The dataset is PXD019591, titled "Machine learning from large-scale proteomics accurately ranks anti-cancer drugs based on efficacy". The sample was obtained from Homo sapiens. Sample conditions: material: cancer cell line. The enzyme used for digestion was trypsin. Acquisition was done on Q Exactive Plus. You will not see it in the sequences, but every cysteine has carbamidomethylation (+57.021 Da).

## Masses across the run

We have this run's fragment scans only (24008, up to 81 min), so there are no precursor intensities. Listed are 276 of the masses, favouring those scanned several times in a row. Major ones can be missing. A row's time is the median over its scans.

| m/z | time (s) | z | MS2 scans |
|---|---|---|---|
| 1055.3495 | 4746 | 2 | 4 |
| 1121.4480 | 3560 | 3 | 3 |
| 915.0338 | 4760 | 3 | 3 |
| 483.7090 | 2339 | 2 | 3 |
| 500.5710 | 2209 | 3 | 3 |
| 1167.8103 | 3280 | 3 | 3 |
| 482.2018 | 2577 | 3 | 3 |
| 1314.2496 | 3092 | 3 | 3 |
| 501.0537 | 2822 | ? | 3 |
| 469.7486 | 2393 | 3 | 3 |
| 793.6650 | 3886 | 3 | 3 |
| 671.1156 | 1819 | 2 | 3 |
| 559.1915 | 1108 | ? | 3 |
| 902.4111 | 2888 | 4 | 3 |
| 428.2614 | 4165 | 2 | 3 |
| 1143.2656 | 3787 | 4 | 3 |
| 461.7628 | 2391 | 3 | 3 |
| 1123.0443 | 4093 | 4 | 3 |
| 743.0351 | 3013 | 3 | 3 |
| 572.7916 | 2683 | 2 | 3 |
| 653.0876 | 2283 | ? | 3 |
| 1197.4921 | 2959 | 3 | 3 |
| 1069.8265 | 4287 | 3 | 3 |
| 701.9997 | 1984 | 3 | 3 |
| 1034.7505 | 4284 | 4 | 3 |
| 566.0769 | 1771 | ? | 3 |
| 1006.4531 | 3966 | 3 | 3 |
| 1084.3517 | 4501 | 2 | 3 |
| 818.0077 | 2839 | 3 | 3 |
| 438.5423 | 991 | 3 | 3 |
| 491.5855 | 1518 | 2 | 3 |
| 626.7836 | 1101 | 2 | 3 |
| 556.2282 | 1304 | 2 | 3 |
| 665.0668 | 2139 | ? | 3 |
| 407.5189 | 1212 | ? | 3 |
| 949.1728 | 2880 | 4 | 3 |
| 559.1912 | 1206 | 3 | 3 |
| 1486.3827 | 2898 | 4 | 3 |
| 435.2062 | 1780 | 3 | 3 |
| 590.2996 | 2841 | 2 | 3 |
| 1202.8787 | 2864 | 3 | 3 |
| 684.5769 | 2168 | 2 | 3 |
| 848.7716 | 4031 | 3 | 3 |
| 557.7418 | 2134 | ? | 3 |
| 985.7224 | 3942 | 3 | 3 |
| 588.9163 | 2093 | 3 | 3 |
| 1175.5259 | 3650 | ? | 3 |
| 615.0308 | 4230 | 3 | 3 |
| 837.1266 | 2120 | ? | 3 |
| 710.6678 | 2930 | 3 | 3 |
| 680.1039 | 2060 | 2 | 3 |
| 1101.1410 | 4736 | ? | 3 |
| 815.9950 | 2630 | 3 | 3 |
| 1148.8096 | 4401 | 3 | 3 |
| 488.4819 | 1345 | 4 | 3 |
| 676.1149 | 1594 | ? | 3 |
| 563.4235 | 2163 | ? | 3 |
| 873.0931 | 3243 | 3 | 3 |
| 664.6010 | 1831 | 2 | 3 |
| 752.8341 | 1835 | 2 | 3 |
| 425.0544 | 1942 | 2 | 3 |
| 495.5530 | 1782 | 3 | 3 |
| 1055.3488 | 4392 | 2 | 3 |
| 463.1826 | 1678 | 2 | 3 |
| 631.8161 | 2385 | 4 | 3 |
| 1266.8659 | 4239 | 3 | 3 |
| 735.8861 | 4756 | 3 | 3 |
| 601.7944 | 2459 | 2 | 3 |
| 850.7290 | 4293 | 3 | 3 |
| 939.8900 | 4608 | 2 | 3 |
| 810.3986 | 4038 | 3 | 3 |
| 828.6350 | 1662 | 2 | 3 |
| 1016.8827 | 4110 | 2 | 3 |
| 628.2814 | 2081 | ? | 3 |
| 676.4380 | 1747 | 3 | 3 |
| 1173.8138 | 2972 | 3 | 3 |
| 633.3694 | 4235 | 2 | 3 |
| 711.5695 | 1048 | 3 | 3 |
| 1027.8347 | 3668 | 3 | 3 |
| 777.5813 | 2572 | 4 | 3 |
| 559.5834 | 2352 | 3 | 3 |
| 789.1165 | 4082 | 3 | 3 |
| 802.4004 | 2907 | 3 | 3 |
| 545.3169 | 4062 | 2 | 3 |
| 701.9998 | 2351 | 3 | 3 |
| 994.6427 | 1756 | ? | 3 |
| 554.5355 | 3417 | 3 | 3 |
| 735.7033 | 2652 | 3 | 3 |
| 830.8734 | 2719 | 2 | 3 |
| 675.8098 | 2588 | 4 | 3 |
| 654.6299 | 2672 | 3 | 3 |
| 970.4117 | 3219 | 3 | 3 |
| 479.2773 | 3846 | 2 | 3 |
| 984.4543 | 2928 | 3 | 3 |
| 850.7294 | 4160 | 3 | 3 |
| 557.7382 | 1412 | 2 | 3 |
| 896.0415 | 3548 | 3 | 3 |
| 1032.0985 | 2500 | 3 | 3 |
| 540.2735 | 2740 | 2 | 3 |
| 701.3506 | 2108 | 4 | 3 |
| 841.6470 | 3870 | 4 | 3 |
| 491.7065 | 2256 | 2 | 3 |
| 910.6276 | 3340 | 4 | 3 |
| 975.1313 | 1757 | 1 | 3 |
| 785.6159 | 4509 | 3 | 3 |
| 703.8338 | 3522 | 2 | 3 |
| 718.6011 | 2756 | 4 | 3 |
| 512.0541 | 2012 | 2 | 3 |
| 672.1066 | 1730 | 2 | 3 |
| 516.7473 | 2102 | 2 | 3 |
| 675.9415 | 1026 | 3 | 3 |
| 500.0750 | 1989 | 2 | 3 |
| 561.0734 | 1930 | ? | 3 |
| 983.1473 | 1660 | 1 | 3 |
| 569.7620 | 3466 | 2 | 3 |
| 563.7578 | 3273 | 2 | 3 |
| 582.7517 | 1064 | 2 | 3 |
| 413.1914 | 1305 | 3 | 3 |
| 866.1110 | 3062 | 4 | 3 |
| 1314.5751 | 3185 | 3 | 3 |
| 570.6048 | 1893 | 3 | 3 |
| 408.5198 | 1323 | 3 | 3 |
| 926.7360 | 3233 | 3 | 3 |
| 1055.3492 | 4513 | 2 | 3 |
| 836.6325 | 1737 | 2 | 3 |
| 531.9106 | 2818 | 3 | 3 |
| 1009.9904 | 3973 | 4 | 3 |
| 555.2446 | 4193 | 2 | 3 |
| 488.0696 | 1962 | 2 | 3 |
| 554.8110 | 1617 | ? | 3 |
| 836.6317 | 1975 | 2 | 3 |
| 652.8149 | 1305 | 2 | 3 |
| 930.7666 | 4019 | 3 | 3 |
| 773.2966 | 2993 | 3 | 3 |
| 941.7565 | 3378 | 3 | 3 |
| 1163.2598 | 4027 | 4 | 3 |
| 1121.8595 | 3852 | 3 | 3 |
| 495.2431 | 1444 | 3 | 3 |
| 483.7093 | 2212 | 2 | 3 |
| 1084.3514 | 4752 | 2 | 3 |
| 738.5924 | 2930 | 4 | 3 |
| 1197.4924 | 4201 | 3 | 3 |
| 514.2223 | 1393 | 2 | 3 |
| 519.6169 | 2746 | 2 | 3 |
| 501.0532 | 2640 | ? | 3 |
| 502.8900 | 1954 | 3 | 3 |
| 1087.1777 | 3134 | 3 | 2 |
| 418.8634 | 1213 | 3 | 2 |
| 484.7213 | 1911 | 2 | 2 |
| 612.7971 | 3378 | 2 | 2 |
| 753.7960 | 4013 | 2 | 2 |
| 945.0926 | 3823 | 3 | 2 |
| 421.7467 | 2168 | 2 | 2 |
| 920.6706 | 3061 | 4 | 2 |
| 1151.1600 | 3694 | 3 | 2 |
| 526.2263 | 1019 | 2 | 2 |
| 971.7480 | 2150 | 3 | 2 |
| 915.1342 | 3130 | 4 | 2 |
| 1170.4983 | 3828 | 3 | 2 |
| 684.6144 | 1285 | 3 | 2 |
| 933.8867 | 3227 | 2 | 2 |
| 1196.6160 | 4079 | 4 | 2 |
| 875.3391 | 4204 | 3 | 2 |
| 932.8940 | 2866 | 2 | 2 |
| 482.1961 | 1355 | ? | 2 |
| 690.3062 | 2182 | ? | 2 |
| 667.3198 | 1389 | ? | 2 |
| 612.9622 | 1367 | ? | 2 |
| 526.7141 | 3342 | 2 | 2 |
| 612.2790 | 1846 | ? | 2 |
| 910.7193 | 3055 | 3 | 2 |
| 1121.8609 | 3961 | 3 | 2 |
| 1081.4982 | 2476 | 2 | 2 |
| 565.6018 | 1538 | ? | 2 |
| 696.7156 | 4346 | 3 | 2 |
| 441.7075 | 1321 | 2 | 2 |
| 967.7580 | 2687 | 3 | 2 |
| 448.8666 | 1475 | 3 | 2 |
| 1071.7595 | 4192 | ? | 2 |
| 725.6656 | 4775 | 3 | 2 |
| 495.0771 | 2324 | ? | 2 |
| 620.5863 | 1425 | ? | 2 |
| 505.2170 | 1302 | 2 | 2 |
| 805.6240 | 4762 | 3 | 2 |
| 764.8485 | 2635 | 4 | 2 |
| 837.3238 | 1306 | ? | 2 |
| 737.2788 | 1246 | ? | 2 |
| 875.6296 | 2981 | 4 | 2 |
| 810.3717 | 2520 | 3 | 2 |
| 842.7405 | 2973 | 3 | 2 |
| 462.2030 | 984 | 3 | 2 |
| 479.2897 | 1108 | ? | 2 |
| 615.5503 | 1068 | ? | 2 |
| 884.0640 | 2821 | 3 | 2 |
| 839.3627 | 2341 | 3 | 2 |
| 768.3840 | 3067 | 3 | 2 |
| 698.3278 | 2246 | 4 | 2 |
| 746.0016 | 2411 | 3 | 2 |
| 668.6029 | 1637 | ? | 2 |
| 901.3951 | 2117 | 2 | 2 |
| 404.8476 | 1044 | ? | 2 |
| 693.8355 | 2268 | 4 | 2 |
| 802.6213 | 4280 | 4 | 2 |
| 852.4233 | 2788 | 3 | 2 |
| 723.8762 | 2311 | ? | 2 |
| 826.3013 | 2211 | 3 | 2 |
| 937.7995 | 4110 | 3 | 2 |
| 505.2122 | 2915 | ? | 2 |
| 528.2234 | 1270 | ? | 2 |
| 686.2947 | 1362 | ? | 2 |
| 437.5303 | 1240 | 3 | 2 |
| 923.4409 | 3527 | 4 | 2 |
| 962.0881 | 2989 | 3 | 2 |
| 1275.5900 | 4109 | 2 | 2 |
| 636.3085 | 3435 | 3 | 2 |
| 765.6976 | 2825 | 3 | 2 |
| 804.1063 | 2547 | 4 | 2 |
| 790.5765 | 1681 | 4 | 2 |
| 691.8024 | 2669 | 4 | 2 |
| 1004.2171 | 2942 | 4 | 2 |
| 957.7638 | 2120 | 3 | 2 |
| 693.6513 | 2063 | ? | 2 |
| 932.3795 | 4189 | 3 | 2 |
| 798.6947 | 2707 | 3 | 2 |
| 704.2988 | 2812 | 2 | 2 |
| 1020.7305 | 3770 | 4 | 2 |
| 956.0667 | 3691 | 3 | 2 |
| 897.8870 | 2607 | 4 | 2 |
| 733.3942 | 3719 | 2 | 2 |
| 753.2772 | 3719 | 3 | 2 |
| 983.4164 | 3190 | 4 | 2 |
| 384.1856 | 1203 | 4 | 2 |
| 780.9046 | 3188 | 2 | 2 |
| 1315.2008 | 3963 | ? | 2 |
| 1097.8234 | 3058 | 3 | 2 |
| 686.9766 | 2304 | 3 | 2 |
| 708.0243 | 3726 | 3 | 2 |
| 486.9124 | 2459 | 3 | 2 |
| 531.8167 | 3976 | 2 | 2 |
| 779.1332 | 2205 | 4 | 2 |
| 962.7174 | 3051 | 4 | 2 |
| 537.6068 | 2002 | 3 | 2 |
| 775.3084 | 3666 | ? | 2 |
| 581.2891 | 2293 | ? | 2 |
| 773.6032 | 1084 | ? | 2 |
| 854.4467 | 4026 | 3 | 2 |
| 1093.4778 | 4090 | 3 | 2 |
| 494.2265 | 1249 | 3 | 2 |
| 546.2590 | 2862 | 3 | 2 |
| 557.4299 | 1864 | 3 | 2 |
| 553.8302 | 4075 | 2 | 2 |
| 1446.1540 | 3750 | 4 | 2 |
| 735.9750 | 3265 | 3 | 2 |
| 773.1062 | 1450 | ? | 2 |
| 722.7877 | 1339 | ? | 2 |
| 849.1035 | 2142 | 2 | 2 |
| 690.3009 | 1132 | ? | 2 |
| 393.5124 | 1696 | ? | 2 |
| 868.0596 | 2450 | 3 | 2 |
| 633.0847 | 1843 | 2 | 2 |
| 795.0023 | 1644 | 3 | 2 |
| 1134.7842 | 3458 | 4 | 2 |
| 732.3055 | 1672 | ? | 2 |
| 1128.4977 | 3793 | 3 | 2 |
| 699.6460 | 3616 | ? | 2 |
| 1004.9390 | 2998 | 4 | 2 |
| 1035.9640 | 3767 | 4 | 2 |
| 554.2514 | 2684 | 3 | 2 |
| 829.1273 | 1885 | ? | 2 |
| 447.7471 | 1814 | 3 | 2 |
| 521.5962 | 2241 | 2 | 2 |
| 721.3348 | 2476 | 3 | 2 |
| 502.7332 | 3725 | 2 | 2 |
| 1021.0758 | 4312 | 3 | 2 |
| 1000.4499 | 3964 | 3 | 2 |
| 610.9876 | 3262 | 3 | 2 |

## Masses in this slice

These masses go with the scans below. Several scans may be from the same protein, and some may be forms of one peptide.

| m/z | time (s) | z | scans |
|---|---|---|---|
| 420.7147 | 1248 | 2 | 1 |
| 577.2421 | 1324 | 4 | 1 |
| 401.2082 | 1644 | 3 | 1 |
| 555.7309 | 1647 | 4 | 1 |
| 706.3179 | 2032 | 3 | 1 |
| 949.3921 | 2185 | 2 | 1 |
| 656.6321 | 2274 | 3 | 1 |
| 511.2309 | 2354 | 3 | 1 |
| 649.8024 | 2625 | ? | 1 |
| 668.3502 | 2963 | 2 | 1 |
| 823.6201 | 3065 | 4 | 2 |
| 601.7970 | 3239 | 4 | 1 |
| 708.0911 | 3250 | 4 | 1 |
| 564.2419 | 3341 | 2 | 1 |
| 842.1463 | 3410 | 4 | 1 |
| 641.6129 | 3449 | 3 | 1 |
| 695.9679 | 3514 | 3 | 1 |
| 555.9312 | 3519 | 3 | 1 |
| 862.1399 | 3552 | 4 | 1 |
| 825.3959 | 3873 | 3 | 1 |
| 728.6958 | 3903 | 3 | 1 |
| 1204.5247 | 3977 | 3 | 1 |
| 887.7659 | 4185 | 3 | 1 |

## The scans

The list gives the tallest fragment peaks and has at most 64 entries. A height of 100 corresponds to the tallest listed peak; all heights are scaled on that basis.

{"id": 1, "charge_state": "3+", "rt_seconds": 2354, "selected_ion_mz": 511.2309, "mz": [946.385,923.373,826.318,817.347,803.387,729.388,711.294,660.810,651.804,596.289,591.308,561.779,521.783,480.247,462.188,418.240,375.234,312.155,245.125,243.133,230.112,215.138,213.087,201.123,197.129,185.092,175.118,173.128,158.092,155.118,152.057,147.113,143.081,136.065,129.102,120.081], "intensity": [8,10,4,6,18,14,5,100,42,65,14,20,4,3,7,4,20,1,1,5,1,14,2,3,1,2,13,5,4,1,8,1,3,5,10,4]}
Leading candidate: LES[+79.9663]YRPDTDLSR
How sure: near certain, 99%
From: Cyclin-Y (CCNY, Q8ND76)
Annotation:
660.810	y11-98^2
596.289	y10-98^2
375.234	y3
561.779	y9^2
803.387	y7
591.308	y5
215.138	a2
175.118	y1
462.188	b7-18^2
243.133	b2
173.128	internal-LS-28
158.092	y1-17
480.247	y8^2
201.123	internal-LS
185.092	internal-PD-28
213.087	internal-PD
312.155	b3-98
245.125	y2-17

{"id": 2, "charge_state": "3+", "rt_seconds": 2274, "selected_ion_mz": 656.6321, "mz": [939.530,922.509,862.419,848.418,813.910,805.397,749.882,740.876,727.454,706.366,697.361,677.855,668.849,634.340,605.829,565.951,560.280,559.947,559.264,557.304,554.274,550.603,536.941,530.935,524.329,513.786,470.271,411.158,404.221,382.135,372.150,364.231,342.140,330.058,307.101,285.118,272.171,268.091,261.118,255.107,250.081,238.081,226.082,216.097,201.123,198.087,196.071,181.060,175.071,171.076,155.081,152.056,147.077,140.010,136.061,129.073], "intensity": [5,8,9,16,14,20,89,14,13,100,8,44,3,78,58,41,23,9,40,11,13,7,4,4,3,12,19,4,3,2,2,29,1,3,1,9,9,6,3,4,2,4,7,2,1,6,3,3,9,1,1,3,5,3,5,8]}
Leading candidate: SSS[+79.9663]QSGSGPSSPDSVLRPR
How sure: near certain, 98%
From: Leucine-rich repeat and calponin homology domain-containing protein 4 (LRCH4, O75427)
Annotation:
706.366	y14^2
749.882	y15^2
634.340	y12^2
605.829	y11^2
677.855	y13^2
364.231	y6^2
805.397	y16-17^2
470.271	y8^2
848.418	y17-98^2
813.910	y16^2
740.876	y15-18^2
727.454	y6
513.786	y9^2
557.304	y10^2
175.071	b2
272.171	y2
922.509	y8-17
697.361	y14-18^2
198.087	internal-QS-18
147.077	a2
939.530	y8
524.329	y4-17
668.849	y13-18^2
216.097	internal-QS
372.150	b4-98
155.081	internal-GP

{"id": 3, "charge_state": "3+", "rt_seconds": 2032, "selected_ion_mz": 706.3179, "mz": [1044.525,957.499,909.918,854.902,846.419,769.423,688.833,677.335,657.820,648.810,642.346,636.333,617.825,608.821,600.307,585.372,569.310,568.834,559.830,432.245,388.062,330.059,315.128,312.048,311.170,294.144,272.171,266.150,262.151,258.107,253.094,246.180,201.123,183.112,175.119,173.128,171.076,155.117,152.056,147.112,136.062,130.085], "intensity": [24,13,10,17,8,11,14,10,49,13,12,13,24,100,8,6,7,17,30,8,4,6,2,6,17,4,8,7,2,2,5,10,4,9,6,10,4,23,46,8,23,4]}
Leading candidate: S[+79.9663]IQGSSTSSSASSTLSHGEVK
How sure: likely, 75%
Other contenders: SIQGS[+79.9663]STSSSASSTLSHGEVK (long shot, 10%); SIQGSS[+79.9663]TSSSASSTLSHGEVK (long shot, 10%)
The fragments leave the site open.
From: Disco-interacting protein 2 homolog B (DIP2B, Q9P265)
Annotation under the best match:
1044.525	y10
854.902	y18^2
311.170	b3-98
688.833	y14^2
957.499	y9
769.423	y7
246.180	y2
909.918	y19-18^2
183.112	b2-98
432.245	y4
147.112	y1
569.310	y5
253.094	a2
130.085	y1-17

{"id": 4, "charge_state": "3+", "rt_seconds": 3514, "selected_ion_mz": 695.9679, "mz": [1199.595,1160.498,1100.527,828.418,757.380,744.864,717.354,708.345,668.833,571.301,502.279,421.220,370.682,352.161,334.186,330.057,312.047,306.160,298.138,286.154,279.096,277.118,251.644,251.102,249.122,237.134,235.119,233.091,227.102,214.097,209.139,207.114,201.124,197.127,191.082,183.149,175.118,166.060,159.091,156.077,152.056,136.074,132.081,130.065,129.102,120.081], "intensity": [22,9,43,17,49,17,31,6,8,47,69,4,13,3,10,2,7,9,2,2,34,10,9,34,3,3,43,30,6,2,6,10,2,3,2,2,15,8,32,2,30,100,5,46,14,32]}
Leading candidate: YDFEPHVSANAWS[+79.9663]PVMR
How sure: near certain, 99%
From: Rho GTPase-activating protein 45 (ARHGAP45, Q92619)
Annotation:
136.074	Imm-Y
502.279	y4
757.380	y6-98
571.301	y5-98
1100.527	y10-98
235.119	internal-PH
279.096	b2
251.102	a2
159.091	Imm-W
120.081	Imm-F
717.354	y13-98^2
1199.595	y11-98
828.418	y7-98
175.118	y1
334.186	internal-PHV
277.118	internal-FE
306.160	y2
1160.498	b10
251.644	y4^2
668.833	y12-98^2
227.102	internal-EP
209.139	internal-HV-28
421.220	internal-PHVS
197.127	internal-PV
237.134	internal-HV
249.122	internal-FE-28
286.154	y5-98^2

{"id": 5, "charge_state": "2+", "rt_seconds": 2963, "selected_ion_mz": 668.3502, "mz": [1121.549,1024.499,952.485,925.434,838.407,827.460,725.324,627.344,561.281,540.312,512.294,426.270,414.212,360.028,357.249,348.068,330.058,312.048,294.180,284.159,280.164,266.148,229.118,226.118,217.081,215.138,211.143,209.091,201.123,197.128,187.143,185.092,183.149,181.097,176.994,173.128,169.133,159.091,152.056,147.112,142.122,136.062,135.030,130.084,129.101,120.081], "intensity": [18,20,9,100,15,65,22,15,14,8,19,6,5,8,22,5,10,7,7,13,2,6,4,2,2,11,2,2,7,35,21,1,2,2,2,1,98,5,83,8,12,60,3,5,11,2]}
Leading candidate: LTPVSLSNS[+79.9663]PIK
How sure: near certain, 99%
From: Transcriptional regulator ATRX (ATRX, P46100)
Annotation:
925.434	y8
827.460	y8-98
197.128	b2-18
357.249	y3
725.324	y6
187.143	a2
1024.499	y9
512.294	y10-98^2
1121.549	y10
838.407	y7
627.344	y6-98
561.281	y10^2
284.159	internal-PVS
215.138	b2
129.101	y1-18
147.112	y1
540.312	y5-98
201.123	internal-SL
294.180	b3-18
426.270	y4-98
266.148	internal-PVS-18
130.084	y1-17
183.149	internal-PI-28
211.143	internal-PI
173.128	internal-SL-28

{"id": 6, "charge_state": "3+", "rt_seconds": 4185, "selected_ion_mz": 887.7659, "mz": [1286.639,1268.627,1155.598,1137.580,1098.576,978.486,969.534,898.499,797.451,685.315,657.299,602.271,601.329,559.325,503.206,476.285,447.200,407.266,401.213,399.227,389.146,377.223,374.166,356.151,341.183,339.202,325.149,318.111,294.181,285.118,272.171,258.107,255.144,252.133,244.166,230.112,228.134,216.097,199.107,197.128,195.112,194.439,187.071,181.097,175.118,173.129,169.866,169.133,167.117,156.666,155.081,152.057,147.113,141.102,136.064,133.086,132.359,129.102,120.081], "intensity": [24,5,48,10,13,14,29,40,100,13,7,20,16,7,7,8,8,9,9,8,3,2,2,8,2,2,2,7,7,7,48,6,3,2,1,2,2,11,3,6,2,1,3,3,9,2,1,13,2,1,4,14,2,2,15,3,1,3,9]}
Leading candidate: TNSAEVT[+79.9663]PPVLSVMGEATPVSIEPR
How sure: very likely, 90%
Other contenders: TNSAEVTPPVLS[+79.9663]VMGEATPVSIEPR (long shot, 10%)
The fragments leave the site open.
From: Mitotic deacetylase-associated SANT domain protein (MIDEAS, Q6PJG2)
Annotation under the best match:
797.451	y7
272.171	y2
1155.598	y11
898.499	y8
969.534	y9
1286.639	y12
602.271	b6
601.329	y5
978.486	b10-98
169.133	internal-PV-28
685.315	b7-98
1098.576	y10
216.097	b2
1137.580	y11-18
175.118	y1
401.213	y3
407.266	internal-PPVL
399.227	y7^2
356.151	b4-18
318.111	internal-MGE
503.206	b5
294.181	internal-PPV
285.118	b3-18
197.128	internal-PV
258.107	internal-GEA
1268.627	y12-18
255.144	y2-17
199.107	internal-TP
181.097	internal-TP-18
187.071	internal-GE
389.146	internal-MGEA
195.112	internal-PP
374.166	b4
167.117	internal-PP-28

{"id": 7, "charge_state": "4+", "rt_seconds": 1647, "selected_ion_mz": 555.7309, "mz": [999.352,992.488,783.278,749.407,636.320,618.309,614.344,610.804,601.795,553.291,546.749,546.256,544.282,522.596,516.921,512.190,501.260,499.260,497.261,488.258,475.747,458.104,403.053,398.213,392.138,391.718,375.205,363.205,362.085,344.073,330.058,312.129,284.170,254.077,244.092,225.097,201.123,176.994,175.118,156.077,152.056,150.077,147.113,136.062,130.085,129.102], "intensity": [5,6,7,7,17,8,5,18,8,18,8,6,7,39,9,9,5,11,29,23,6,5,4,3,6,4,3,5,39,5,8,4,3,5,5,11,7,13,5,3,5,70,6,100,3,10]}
Leading candidate: MSHS[+79.9663]SSSDTDINEIHTNHK
How sure: long shot, 25%
Other contenders: MSHSS[+79.9663]SSDTDINEIHTNHK (long shot, 25%); MSHSSSS[+79.9663]DTDINEIHTNHK (long shot, 15%); MS[+79.9663]HSSSSDTDINEIHTNHK (long shot, 15%); something else (long shot, 20%)
The fragments leave the site open.
From: Transcriptional regulator ATRX (ATRX, P46100)
Annotation under the best match:
553.291	y9^2
610.804	y10^2
636.320	y5
499.260	y4
129.102	y1-18
512.190	b5-98
618.309	y5-18
601.795	y10-18^2
749.407	y6
544.282	y9-18^2
992.488	y8
147.113	y1
398.213	y3
284.170	y2
375.205	y6^2
130.085	y1-17

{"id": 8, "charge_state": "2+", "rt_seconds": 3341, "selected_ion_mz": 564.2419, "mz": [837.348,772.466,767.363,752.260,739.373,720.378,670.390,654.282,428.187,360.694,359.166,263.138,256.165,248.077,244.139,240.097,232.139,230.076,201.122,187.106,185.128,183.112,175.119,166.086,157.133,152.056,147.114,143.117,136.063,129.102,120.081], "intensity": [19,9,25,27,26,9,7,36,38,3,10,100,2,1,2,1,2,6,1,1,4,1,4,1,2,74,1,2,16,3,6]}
Leading candidate: RSDS[+79.9663]PEIPF
How sure: near certain, 99%
From: TP53-binding protein 1 (TP53BP1, Q12888)
Annotation:
263.138	y2
428.187	b4-98
654.282	b6-98
752.260	b6
767.363	b7-98
359.166	b3
120.081	Imm-F
244.139	b2
166.086	y1

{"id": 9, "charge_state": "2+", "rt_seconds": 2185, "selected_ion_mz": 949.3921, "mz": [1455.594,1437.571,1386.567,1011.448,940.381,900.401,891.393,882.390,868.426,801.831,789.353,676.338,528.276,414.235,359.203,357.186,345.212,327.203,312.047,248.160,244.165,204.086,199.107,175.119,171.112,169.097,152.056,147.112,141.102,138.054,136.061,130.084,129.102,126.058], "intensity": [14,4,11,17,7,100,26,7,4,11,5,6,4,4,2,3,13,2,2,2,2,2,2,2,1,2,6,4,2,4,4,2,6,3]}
Leading candidate: RAETFAGYDCTNS[+79.9663]PTK
How sure: near certain, 99%
From: Rho guanine nucleotide exchange factor 18 (ARHGEF18, Q6ZSZ5)
Annotation:
900.401	parent-98^2
1011.448	b9
1455.594	b13-98
345.212	y3
1386.567	b12
940.381	parent-18^2
676.338	b6
129.102	y1-18
789.353	y7-98
414.235	y4-98
528.276	y5-98
147.112	y1
357.186	b3
327.203	y3-18
199.107	internal-PT
130.084	y1-17
248.160	y2
171.112	internal-PT-28

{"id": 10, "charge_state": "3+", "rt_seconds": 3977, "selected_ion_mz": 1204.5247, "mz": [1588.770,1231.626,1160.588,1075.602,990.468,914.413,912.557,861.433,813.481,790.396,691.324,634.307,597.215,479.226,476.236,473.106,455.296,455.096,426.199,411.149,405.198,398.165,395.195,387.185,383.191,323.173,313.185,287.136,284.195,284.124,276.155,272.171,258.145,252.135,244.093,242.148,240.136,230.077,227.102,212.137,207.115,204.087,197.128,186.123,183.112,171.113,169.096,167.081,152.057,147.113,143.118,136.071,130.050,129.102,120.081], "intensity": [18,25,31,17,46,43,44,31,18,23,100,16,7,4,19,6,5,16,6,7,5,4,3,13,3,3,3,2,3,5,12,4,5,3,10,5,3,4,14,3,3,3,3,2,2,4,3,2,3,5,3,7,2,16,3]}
Leading candidate: KNVLSSLAVYAEDS[+79.9663]EPES[+79.9663]DGEAGIEAVGSAAEEK
How sure: very likely, 90%
From: SAP30-binding protein (SAP30BP, Q9UHR5)
Annotation:
691.324	y7
990.468	y10
912.557	b9
914.413	y19-98^2
861.433	y9
1160.588	y12
1231.626	y13
790.396	y8
476.236	y4
1588.770	b15-98
813.481	b8
1075.602	b10
634.307	y6
129.102	y1-18
227.102	internal-EP
387.185	y3-18
276.155	y2
258.145	y2-18
405.198	y3
455.296	b4
147.113	y1
242.148	internal-AGI
171.113	internal-AV
143.118	internal-AV-28
284.195	internal-LAV
287.136	internal-GSAA

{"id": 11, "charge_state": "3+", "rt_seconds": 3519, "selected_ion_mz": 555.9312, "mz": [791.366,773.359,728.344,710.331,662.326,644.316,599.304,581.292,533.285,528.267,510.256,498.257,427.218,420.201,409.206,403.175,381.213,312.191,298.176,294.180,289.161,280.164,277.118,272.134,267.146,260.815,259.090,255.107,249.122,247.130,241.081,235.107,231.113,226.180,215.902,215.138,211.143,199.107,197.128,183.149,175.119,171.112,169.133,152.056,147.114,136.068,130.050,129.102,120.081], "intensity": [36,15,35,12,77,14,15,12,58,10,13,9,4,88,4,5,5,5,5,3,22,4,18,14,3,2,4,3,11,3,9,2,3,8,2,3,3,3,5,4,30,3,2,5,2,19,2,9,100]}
Leading candidate: TPLSEAEFEEIMNR
How sure: near certain, 99%
From: Isoform 2 of Cleavage and polyadenylation specificity factor subunit 6 (CPSF6, Q16630-2) (or a close relative)
Annotation:
120.081	Imm-F
420.201	y3
662.326	y5
533.285	y4
791.366	y6
728.344	b7
175.119	y1
289.161	y2
277.118	internal-EF
599.304	b6
773.359	y6-18
272.134	y2-17
644.316	y5-18
510.256	b5-18
710.331	b7-18
581.292	b6-18
249.122	internal-EF-28
528.267	b5
498.257	internal-PLSEA
241.081	internal-EE-18
312.191	b3
381.213	b4-18
403.175	y3-17
298.176	internal-PLS
183.149	internal-PL-28
427.218	internal-PLSE
280.164	internal-PLS-18
259.090	internal-EE
267.146	y4^2
294.180	b3-18
211.143	internal-PL
199.107	b2
171.112	a2

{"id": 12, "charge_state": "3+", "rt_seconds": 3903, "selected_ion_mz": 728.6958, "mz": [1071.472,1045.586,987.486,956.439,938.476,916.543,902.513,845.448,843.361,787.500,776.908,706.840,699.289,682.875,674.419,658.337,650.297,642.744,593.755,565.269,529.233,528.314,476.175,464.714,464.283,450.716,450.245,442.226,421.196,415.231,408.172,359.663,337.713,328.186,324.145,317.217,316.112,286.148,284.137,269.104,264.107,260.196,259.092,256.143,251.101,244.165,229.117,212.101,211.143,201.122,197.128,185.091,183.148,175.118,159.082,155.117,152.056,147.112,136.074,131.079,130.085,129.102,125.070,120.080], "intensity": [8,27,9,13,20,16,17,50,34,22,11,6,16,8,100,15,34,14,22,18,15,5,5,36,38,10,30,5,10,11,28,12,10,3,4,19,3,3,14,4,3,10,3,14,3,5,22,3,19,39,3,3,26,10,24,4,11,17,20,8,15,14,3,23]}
Leading candidate: IPWHMGHS[+79.9663]IEEIPIFGLK
How sure: near certain, 99%
From: Isoform 2 of Cleavage and polyadenylation specificity factor subunit 6 (CPSF6, Q16630-2)
Annotation:
674.419	y6
845.448	y15-98^2
464.283	y4
464.714	b8-98^2
650.297	b11-98^2
1045.586	y9
183.148	a2
120.080	Imm-F
787.500	y7
938.476	y16-98^2
211.143	b2
317.217	y3
147.112	y1
699.289	b11^2
916.543	y8
130.085	y1-17
129.102	y1-18
284.137	internal-PW
256.143	internal-PW-28
415.231	internal-PIFG
776.908	y14-98^2
421.196	b7-18^2
260.196	y2
337.713	y6^2
682.875	y12-98^2
706.840	b12-98^2
528.314	internal-PIFGL
269.104	internal-HM
324.145	internal-WH
259.092	internal-EE

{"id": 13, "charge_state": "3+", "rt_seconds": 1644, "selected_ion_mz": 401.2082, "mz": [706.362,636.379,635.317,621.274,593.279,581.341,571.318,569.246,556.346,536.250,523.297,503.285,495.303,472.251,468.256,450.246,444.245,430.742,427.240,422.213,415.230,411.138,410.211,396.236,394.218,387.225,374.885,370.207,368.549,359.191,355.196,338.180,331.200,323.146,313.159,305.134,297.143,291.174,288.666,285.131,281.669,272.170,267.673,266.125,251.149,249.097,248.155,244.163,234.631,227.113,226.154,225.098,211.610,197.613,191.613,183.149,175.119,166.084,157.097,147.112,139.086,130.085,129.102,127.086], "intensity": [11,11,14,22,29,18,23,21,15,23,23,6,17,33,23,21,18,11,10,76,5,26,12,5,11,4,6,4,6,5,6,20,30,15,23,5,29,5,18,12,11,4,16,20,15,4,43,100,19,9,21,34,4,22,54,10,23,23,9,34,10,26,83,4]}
Leading candidate: SRS[+79.9663]PIIHSPK
How sure: very likely, 95%
From: Pre-mRNA cleavage complex 2 protein Pcf11 (PCF11, O94913)
Annotation:
244.163	y2
129.102	y1-18
147.112	y1
331.200	y3
593.279	a5
130.085	y1-17
411.138	b3
523.297	b5-98
313.159	b3-98
468.256	y4
621.274	b5
450.246	y4-18
226.154	y2-18
338.180	internal-IHS
234.631	y4^2
581.341	y5
410.211	b4-98
430.742	b8-98^2
636.379	b6-98
227.113	b2-17
157.097	y3-18^2
368.549	parent-98^3
291.174	y5^2
387.225	b7-98^2

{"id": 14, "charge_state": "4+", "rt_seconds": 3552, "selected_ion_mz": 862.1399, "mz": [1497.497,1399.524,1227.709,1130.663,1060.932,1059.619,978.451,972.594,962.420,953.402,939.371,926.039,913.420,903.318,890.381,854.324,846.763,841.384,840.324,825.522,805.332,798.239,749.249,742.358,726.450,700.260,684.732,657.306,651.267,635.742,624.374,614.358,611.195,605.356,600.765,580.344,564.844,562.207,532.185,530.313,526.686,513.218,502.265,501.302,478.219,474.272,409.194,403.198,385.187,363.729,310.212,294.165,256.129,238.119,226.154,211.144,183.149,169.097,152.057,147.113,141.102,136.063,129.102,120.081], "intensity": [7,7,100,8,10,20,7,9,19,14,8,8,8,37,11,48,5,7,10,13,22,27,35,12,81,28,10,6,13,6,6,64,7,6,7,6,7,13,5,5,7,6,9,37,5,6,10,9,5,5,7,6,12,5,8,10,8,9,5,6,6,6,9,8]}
Leading candidate: RHDS[+79.9663]S[+79.9663]GSGHS[+79.9663]AFEPLVASGVPASFVPKPGSLK
How sure: long shot, 30%
Other contenders: RHDS[+79.9663]S[+79.9663]GS[+79.9663]GHSAFEPLVASGVPASFVPKPGSLK (long shot, 25%); RHDS[+79.9663]SGS[+79.9663]GHS[+79.9663]AFEPLVASGVPASFVPKPGSLK (long shot, 25%); RHDSS[+79.9663]GS[+79.9663]GHS[+79.9663]AFEPLVASGVPASFVPKPGSLK (long shot, 15%)
The fragments leave the site open.
From: Nuclear envelope pore membrane protein POM 121C (POM121C, A8CG34)
Annotation under the best match:
1227.709	y12
726.450	y7
614.358	y12^2
854.324	b15-98^2
501.302	y5
749.249	b13-98^2
798.239	b13^2
1059.619	y10
825.522	y8
256.129	internal-PAS
409.194	b3
211.144	internal-PL
684.732	b12-98^2
1060.932	b20-98^2
403.198	internal-PASF
972.594	y9
502.265	internal-PASFV
129.102	y1-18
169.097	internal-PA
183.149	internal-PL-28
939.371	b17-98^2
120.081	Imm-F
1130.663	y11
926.039	y19^2
226.154	internal-PK
611.195	b11-98^2
1497.497	b13-98
564.844	b14^3
310.212	internal-PLV
147.113	y1
141.102	internal-PA-28
605.356	y12-18^2
580.344	internal-PKPGSL
294.165	b2
238.119	internal-PAS-18
530.313	y10^2
478.219	b4-98
846.763	b14^2
363.729	y7^2

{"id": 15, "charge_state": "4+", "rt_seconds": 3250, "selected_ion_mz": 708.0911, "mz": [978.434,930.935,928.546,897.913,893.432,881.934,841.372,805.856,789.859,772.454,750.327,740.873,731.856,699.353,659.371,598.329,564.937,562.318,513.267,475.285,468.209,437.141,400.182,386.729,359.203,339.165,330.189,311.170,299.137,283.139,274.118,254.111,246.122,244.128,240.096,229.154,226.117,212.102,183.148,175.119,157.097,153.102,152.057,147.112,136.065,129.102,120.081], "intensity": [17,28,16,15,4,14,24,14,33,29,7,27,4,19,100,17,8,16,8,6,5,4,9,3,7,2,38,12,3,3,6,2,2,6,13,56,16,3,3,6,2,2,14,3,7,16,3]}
Leading candidate: KDLS[+79.9663]LGLDDSRTNT[+79.9663]PQGVLPSSQLK
How sure: toss-up, 50%
Other contenders: KDLSLGLDDS[+79.9663]RTNT[+79.9663]PQGVLPSSQLK (long shot, 25%); KDLSLGLDDSRT[+79.9663]NT[+79.9663]PQGVLPSSQLK (long shot, 10%); something else (long shot, 15%)
The fragments leave the site open.
From: Cyclin-dependent kinase 13 (CDK13, Q14004)
Annotation under the best match:
659.371	y6
330.189	y6^2
789.859	b14-98^2
772.454	y7
699.353	b13-98^2
226.117	b2-18
928.546	y9
562.318	y5
129.102	y1-18
400.182	internal-PSSQ
513.267	internal-PSSQL
244.128	b2
475.285	y4
283.139	internal-PQG
147.112	y1
386.729	y7^2
157.097	internal-GV

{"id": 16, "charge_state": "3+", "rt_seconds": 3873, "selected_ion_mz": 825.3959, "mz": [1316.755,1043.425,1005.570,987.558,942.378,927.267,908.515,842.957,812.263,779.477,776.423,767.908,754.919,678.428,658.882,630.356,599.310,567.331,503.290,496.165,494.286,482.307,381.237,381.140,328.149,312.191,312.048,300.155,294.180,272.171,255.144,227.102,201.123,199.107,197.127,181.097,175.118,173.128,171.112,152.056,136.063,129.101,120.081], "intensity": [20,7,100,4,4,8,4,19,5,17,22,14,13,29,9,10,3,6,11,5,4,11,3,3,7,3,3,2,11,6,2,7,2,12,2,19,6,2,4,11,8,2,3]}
Leading candidate: no confident match

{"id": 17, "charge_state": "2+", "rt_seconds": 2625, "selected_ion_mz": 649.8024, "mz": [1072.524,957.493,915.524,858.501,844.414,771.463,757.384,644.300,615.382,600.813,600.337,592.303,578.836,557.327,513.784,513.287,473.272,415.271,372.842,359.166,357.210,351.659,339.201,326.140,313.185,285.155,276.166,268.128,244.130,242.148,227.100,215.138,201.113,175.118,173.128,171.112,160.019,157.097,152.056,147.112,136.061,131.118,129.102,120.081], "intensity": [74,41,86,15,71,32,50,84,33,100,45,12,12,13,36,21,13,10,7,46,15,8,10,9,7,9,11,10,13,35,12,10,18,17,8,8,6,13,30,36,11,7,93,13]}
Leading candidate: KDLSLGLDDS[+79.9663]R
How sure: near certain, 99%
From: Cyclin-dependent kinase 13 (CDK13, Q14004)
Annotation:
600.813	parent-98^2
644.300	y6-98
1072.524	y10-98
844.414	y8-98
757.384	y7-98
359.166	y3-98
957.493	b9
175.118	y1
357.210	b3
244.130	b2
557.327	b5
227.100	b2-17
339.201	b3-18
171.112	internal-LG

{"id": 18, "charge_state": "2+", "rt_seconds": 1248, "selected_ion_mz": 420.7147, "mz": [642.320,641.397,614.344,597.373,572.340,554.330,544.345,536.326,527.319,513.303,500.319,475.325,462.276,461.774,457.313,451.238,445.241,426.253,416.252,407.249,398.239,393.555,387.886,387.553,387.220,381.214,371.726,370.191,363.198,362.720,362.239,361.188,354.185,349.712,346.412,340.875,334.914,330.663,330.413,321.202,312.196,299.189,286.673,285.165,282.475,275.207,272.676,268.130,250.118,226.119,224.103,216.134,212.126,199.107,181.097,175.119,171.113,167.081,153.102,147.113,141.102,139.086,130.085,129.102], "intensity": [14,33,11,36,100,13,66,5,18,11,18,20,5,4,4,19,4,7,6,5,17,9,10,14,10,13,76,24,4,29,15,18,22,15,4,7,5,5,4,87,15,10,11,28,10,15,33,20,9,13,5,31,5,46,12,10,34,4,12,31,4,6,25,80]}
Leading candidate: TPS[+79.9663]ISKK
How sure: near certain, 99%
From: Rho GTPase-activating protein 45 (ARHGAP45, Q92619)
Annotation:
321.202	y6-98^2
129.102	y1-18
371.726	parent-98^2
544.345	y5-98
199.107	b2
171.113	a2
272.676	y5-98^2
641.397	y6-98
147.113	y1
216.134	internal-SK
130.085	y1-17
370.191	y6^2
475.325	y4
268.130	b3-98
361.188	y6-18^2
275.207	y2
362.239	y3
642.320	y5
381.214	b4-98
181.097	b2-18
457.313	y4-18

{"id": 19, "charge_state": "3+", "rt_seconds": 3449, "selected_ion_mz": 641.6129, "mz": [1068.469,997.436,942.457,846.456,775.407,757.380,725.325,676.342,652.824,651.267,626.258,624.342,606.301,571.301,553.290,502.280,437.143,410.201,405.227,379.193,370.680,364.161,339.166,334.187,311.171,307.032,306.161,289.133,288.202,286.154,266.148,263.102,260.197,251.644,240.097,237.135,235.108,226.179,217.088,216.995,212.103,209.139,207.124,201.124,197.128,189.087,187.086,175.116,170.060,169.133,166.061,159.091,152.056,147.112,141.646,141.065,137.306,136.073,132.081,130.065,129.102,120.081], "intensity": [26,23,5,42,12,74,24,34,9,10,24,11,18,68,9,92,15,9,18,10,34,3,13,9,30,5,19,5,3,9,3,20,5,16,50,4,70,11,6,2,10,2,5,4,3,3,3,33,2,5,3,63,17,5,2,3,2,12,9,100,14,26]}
Compared with scan 4, this peptide measures about 163.06 Da lighter. Recurring here: that scan's y2, y4 and y4^2. Shifted by that mass: that scan's b10 to 997.436 (b9 here).
Leading candidate: DFEPHVSANAWS[+79.9663]PVMR
How sure: near certain, 99%
From: Rho GTPase-activating protein 45 (ARHGAP45, Q92619)
Annotation:
502.280	y4
757.380	y6-98
235.108	a2
571.301	y5-98
159.091	Imm-W
120.081	Imm-F
1068.469	b10
725.325	b6
626.258	b5
997.436	b9
263.102	b2
306.161	y2
405.227	y3
606.301	internal-PHVSAN
251.644	y4^2
379.193	y6-98^2
651.267	y5-18
334.187	internal-PHV
286.154	y5-98^2
942.457	y8-98
169.133	internal-PV-28
289.133	y2-17
237.135	internal-HV
364.161	internal-EPH
197.128	internal-PV
209.139	internal-HV-28

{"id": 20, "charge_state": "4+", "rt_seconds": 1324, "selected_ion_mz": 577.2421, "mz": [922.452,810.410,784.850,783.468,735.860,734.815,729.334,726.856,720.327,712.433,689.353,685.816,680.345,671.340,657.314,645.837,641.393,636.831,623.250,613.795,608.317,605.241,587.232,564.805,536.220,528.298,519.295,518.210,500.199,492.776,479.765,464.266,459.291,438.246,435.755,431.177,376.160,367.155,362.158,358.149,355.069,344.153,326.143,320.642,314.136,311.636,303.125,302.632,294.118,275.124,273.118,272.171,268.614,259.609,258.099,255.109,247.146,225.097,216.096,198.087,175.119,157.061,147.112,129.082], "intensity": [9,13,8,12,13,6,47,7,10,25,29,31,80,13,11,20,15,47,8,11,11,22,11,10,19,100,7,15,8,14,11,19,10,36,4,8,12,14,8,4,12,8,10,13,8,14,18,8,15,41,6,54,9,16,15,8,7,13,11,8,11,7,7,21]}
Leading candidate: HHSSSSQSGSSIQRHS[+79.9663]PS[+79.9663]PR
How sure: very likely, 85%
Other contenders: HHSSS[+79.9663]SQSGSSIQRHSPS[+79.9663]PR (long shot, 5%)
The fragments leave the site open.
From: Zinc finger CCCH domain-containing protein 13 (ZC3H13, Q5T200)
Annotation under the best match:
272.171	y2
729.334	y13-98^2
275.124	b2
438.246	y4-98
685.816	y12-98^2
605.241	b6-18
536.220	b5
303.125	b6-18^2
259.609	b5-18^2
518.210	b5-18
367.155	b7-18^2
225.097	b4^2
376.160	b7^2
657.314	y11-98^2
216.096	b4-18^2
175.119	y1
613.795	y10-98^2
268.614	b5^2
255.109	internal-QSG-18
431.177	b4-18
623.250	b6
362.158	b3
273.118	internal-QSG
734.815	y12^2

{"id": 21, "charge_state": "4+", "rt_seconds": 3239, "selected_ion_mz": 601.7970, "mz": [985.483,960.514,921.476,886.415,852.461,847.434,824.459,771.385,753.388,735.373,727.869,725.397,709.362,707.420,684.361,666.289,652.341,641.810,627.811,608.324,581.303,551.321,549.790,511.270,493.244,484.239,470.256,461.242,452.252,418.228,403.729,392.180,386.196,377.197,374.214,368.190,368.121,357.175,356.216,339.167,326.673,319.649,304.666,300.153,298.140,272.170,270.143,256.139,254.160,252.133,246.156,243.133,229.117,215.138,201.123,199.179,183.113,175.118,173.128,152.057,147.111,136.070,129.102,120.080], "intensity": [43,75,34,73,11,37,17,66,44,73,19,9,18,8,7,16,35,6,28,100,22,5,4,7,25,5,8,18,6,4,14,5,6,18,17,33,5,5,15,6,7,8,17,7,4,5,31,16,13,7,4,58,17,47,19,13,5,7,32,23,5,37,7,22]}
Leading candidate: PRPTEATVSLS[+79.9663]SLVDYPHQAR
How sure: toss-up, 60%
Other contenders: PRPTEATVSLSS[+79.9663]LVDYPHQAR (long shot, 25%); PRPTEATVS[+79.9663]LSSLVDYPHQAR (long shot, 15%)
The fragments leave the site open.
From: Rho GTPase-activating protein 45 (ARHGAP45, Q92619)
Annotation under the best match:
608.324	y5
886.415	y7
735.373	b7-18
771.385	y6
753.388	b7
985.483	y8
652.341	b6
921.476	b9-18
368.190	b7-18^2
173.128	internal-TV-28
627.811	y11-98^2
493.244	y8^2
581.303	b5
727.869	y13-98^2
201.123	internal-TV
461.242	b9-18^2
377.197	b7^2
304.666	y5^2
824.459	a8
374.214	y3
256.139	y4^2
254.160	b2
852.461	b8
725.397	a7
684.361	y12-98^2
326.673	b6^2
511.270	y4
175.118	y1
386.196	y6^2
484.239	y8-18^2
183.113	internal-TV-18
368.121	internal-SLS[+79.9663]
549.790	y9^2
246.156	y2

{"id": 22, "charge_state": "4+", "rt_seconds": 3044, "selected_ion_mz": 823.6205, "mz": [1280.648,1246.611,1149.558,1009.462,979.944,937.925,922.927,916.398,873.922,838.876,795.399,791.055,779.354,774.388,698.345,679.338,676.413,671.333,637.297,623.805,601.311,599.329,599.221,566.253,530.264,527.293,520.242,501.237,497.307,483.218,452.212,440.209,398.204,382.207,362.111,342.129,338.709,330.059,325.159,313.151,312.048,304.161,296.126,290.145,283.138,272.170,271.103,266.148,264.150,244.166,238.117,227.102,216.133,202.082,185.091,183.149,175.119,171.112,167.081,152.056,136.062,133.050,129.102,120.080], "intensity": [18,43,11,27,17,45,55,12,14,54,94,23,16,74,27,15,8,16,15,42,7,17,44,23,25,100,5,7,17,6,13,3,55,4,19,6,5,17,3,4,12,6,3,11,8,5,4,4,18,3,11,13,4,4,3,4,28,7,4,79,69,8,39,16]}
Leading candidate: VAESAAAAPQGGPELPPS[+79.9663]PAS[+79.9663]PPEQPPAPEER
How sure: very likely, 85%
Other contenders: something else (long shot, 15%)
From: PWWP domain-containing protein 2A (PWWP2A, Q96N64)
Annotation:
795.399	y7
398.204	y7^2
1246.611	y11
623.805	y11^2
175.119	y1
698.345	y6
566.253	internal-PQGGPE
362.111	internal-PPS[+79.9663]
671.333	b8
452.212	internal-PPEQ
1149.558	y10
283.138	internal-PQG
171.112	b2
304.161	y2
266.148	internal-PPA
440.209	b5-18

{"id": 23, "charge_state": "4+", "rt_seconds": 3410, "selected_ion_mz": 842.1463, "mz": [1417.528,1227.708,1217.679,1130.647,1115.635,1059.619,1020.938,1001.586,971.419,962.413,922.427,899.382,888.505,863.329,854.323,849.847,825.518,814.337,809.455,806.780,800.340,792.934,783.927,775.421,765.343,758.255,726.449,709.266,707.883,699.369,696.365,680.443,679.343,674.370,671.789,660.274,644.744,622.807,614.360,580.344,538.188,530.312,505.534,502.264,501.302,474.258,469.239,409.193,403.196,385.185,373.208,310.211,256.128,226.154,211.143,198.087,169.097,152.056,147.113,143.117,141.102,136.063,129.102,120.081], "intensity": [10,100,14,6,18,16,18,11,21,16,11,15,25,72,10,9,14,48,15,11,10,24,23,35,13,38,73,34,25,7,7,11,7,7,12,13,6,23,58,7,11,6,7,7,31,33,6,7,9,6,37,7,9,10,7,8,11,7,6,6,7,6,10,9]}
Leading candidate: RHDS[+79.9663]SGSGHS[+79.9663]AFEPLVASGVPASFVPKPGSLK
How sure: long shot, 20%
Other contenders: RHDSS[+79.9663]GSGHS[+79.9663]AFEPLVASGVPASFVPKPGSLK (long shot, 15%); RHDS[+79.9663]S[+79.9663]GSGHSAFEPLVASGVPASFVPKPGSLK (long shot, 15%); RHDS[+79.9663]SGS[+79.9663]GHSAFEPLVASGVPASFVPKPGSLK (long shot, 15%); something else (long shot, 35%)
The fragments leave the site open.
From: Nuclear envelope pore membrane protein POM 121C (POM121C, A8CG34), if the peptide is right
Annotation under the best match:
1227.708	y12
726.449	y7
863.329	b15^2
614.360	y12^2
814.337	b15-98^2
758.255	b13^2
709.266	b13-98^2
501.302	y5
971.419	b19-98^2
1059.619	y10
899.382	b17-98^2
825.518	y8
538.188	b14^3
806.780	b14^2
169.097	internal-PA
1417.528	b13-98
854.323	b15-18^2
226.154	internal-PK
129.102	y1-18
256.128	internal-PAS
120.081	Imm-F
403.196	internal-PASF
211.143	internal-PL
502.264	internal-PASFV
141.102	internal-PA-28
310.211	internal-PLV
580.344	internal-PKPGSL
409.193	b3
147.113	y1
1130.647	y11
644.744	b12-98^2
530.312	y10^2

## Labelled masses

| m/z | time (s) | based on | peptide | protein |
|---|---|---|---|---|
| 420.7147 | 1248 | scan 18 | TPS[+79.9663]ISKK | ARHGAP45 |
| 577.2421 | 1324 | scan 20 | HHSSSSQSGSSIQRHS[+79.9663]PS[+79.9663]PR (site uncertain) | ZC3H13 |
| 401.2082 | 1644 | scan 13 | SRS[+79.9663]PIIHSPK | PCF11 |
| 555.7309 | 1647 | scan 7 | MSHS[+79.9663]SSSDTDINEIHTNHK (site uncertain) | ATRX |
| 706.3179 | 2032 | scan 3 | S[+79.9663]IQGSSTSSSASSTLSHGEVK (site uncertain) | DIP2B |
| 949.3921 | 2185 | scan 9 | RAETFAGYDCTNS[+79.9663]PTK | ARHGEF18 |
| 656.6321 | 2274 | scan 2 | SSS[+79.9663]QSGSGPSSPDSVLRPR | LRCH4 |
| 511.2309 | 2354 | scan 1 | LES[+79.9663]YRPDTDLSR | CCNY |
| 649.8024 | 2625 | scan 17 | KDLSLGLDDS[+79.9663]R | CDK13 |
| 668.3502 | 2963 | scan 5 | LTPVSLSNS[+79.9663]PIK | ATRX |
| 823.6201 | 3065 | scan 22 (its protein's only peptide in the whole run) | VAESAAAAPQGGPELPPS[+79.9663]PAS[+79.9663]PPEQPPAPEER | PWWP2A (rests on one peptide) |
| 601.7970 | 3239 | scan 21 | PRPTEATVSLS[+79.9663]SLVDYPHQAR (site uncertain) | ARHGAP45 |
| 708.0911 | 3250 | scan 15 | KDLS[+79.9663]LGLDDSRTNT[+79.9663]PQGVLPSSQLK (site uncertain) | CDK13 |
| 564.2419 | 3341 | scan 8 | RSDS[+79.9663]PEIPF | TP53BP1 |
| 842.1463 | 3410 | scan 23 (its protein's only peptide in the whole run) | RHDS[+79.9663]SGSGHS[+79.9663]AFEPLVASGVPASFVPKPGSLK (only a guess) | POM121C, if the peptide is right (rests on one peptide) |
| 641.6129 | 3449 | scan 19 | DFEPHVSANAWS[+79.9663]PVMR | ARHGAP45 |
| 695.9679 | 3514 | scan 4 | YDFEPHVSANAWS[+79.9663]PVMR | ARHGAP45 |
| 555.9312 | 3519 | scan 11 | TPLSEAEFEEIMNR | CPSF6 (or a close relative) |
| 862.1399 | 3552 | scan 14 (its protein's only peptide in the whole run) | RHDS[+79.9663]S[+79.9663]GSGHS[+79.9663]AFEPLVASGVPASFVPKPGSLK (site uncertain) | POM121C (rests on one peptide) |
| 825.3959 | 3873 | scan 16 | unknown | - |
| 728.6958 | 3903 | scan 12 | IPWHMGHS[+79.9663]IEEIPIFGLK | CPSF6 |
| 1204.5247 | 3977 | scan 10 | KNVLSSLAVYAEDS[+79.9663]EPES[+79.9663]DGEAGIEAVGSAAEEK | SAP30BP |
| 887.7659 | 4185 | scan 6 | TNSAEVT[+79.9663]PPVLSVMGEATPVSIEPR (site uncertain) | MIDEAS |

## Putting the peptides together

- Scans 4, 18, 19 and 21: 4 peptides of Rho GTPase-activating protein 45 (ARHGAP45, Q92619). These scans cover residues 12-18, 557-573 and 941-961 of its 1136 residues.
- Scans 5 and 7: 2 peptides of Transcriptional regulator ATRX (ATRX, P46100). These scans cover residues 590-601 and 744-762 of its 2492 residues.
- Scans 11 and 12: 2 peptides of Isoform 2 of Cleavage and polyadenylation specificity factor subunit 6 (CPSF6, Q16630-2). These scans cover residues 251-268 and 444-457 of its 588 residues. 1 of the peptides could also come from a close relative.
- Scans 15 and 17: 2 peptides of Cyclin-dependent kinase 13 (CDK13, Q14004). These scans cover residues 1045-1069 of its 1512 residues.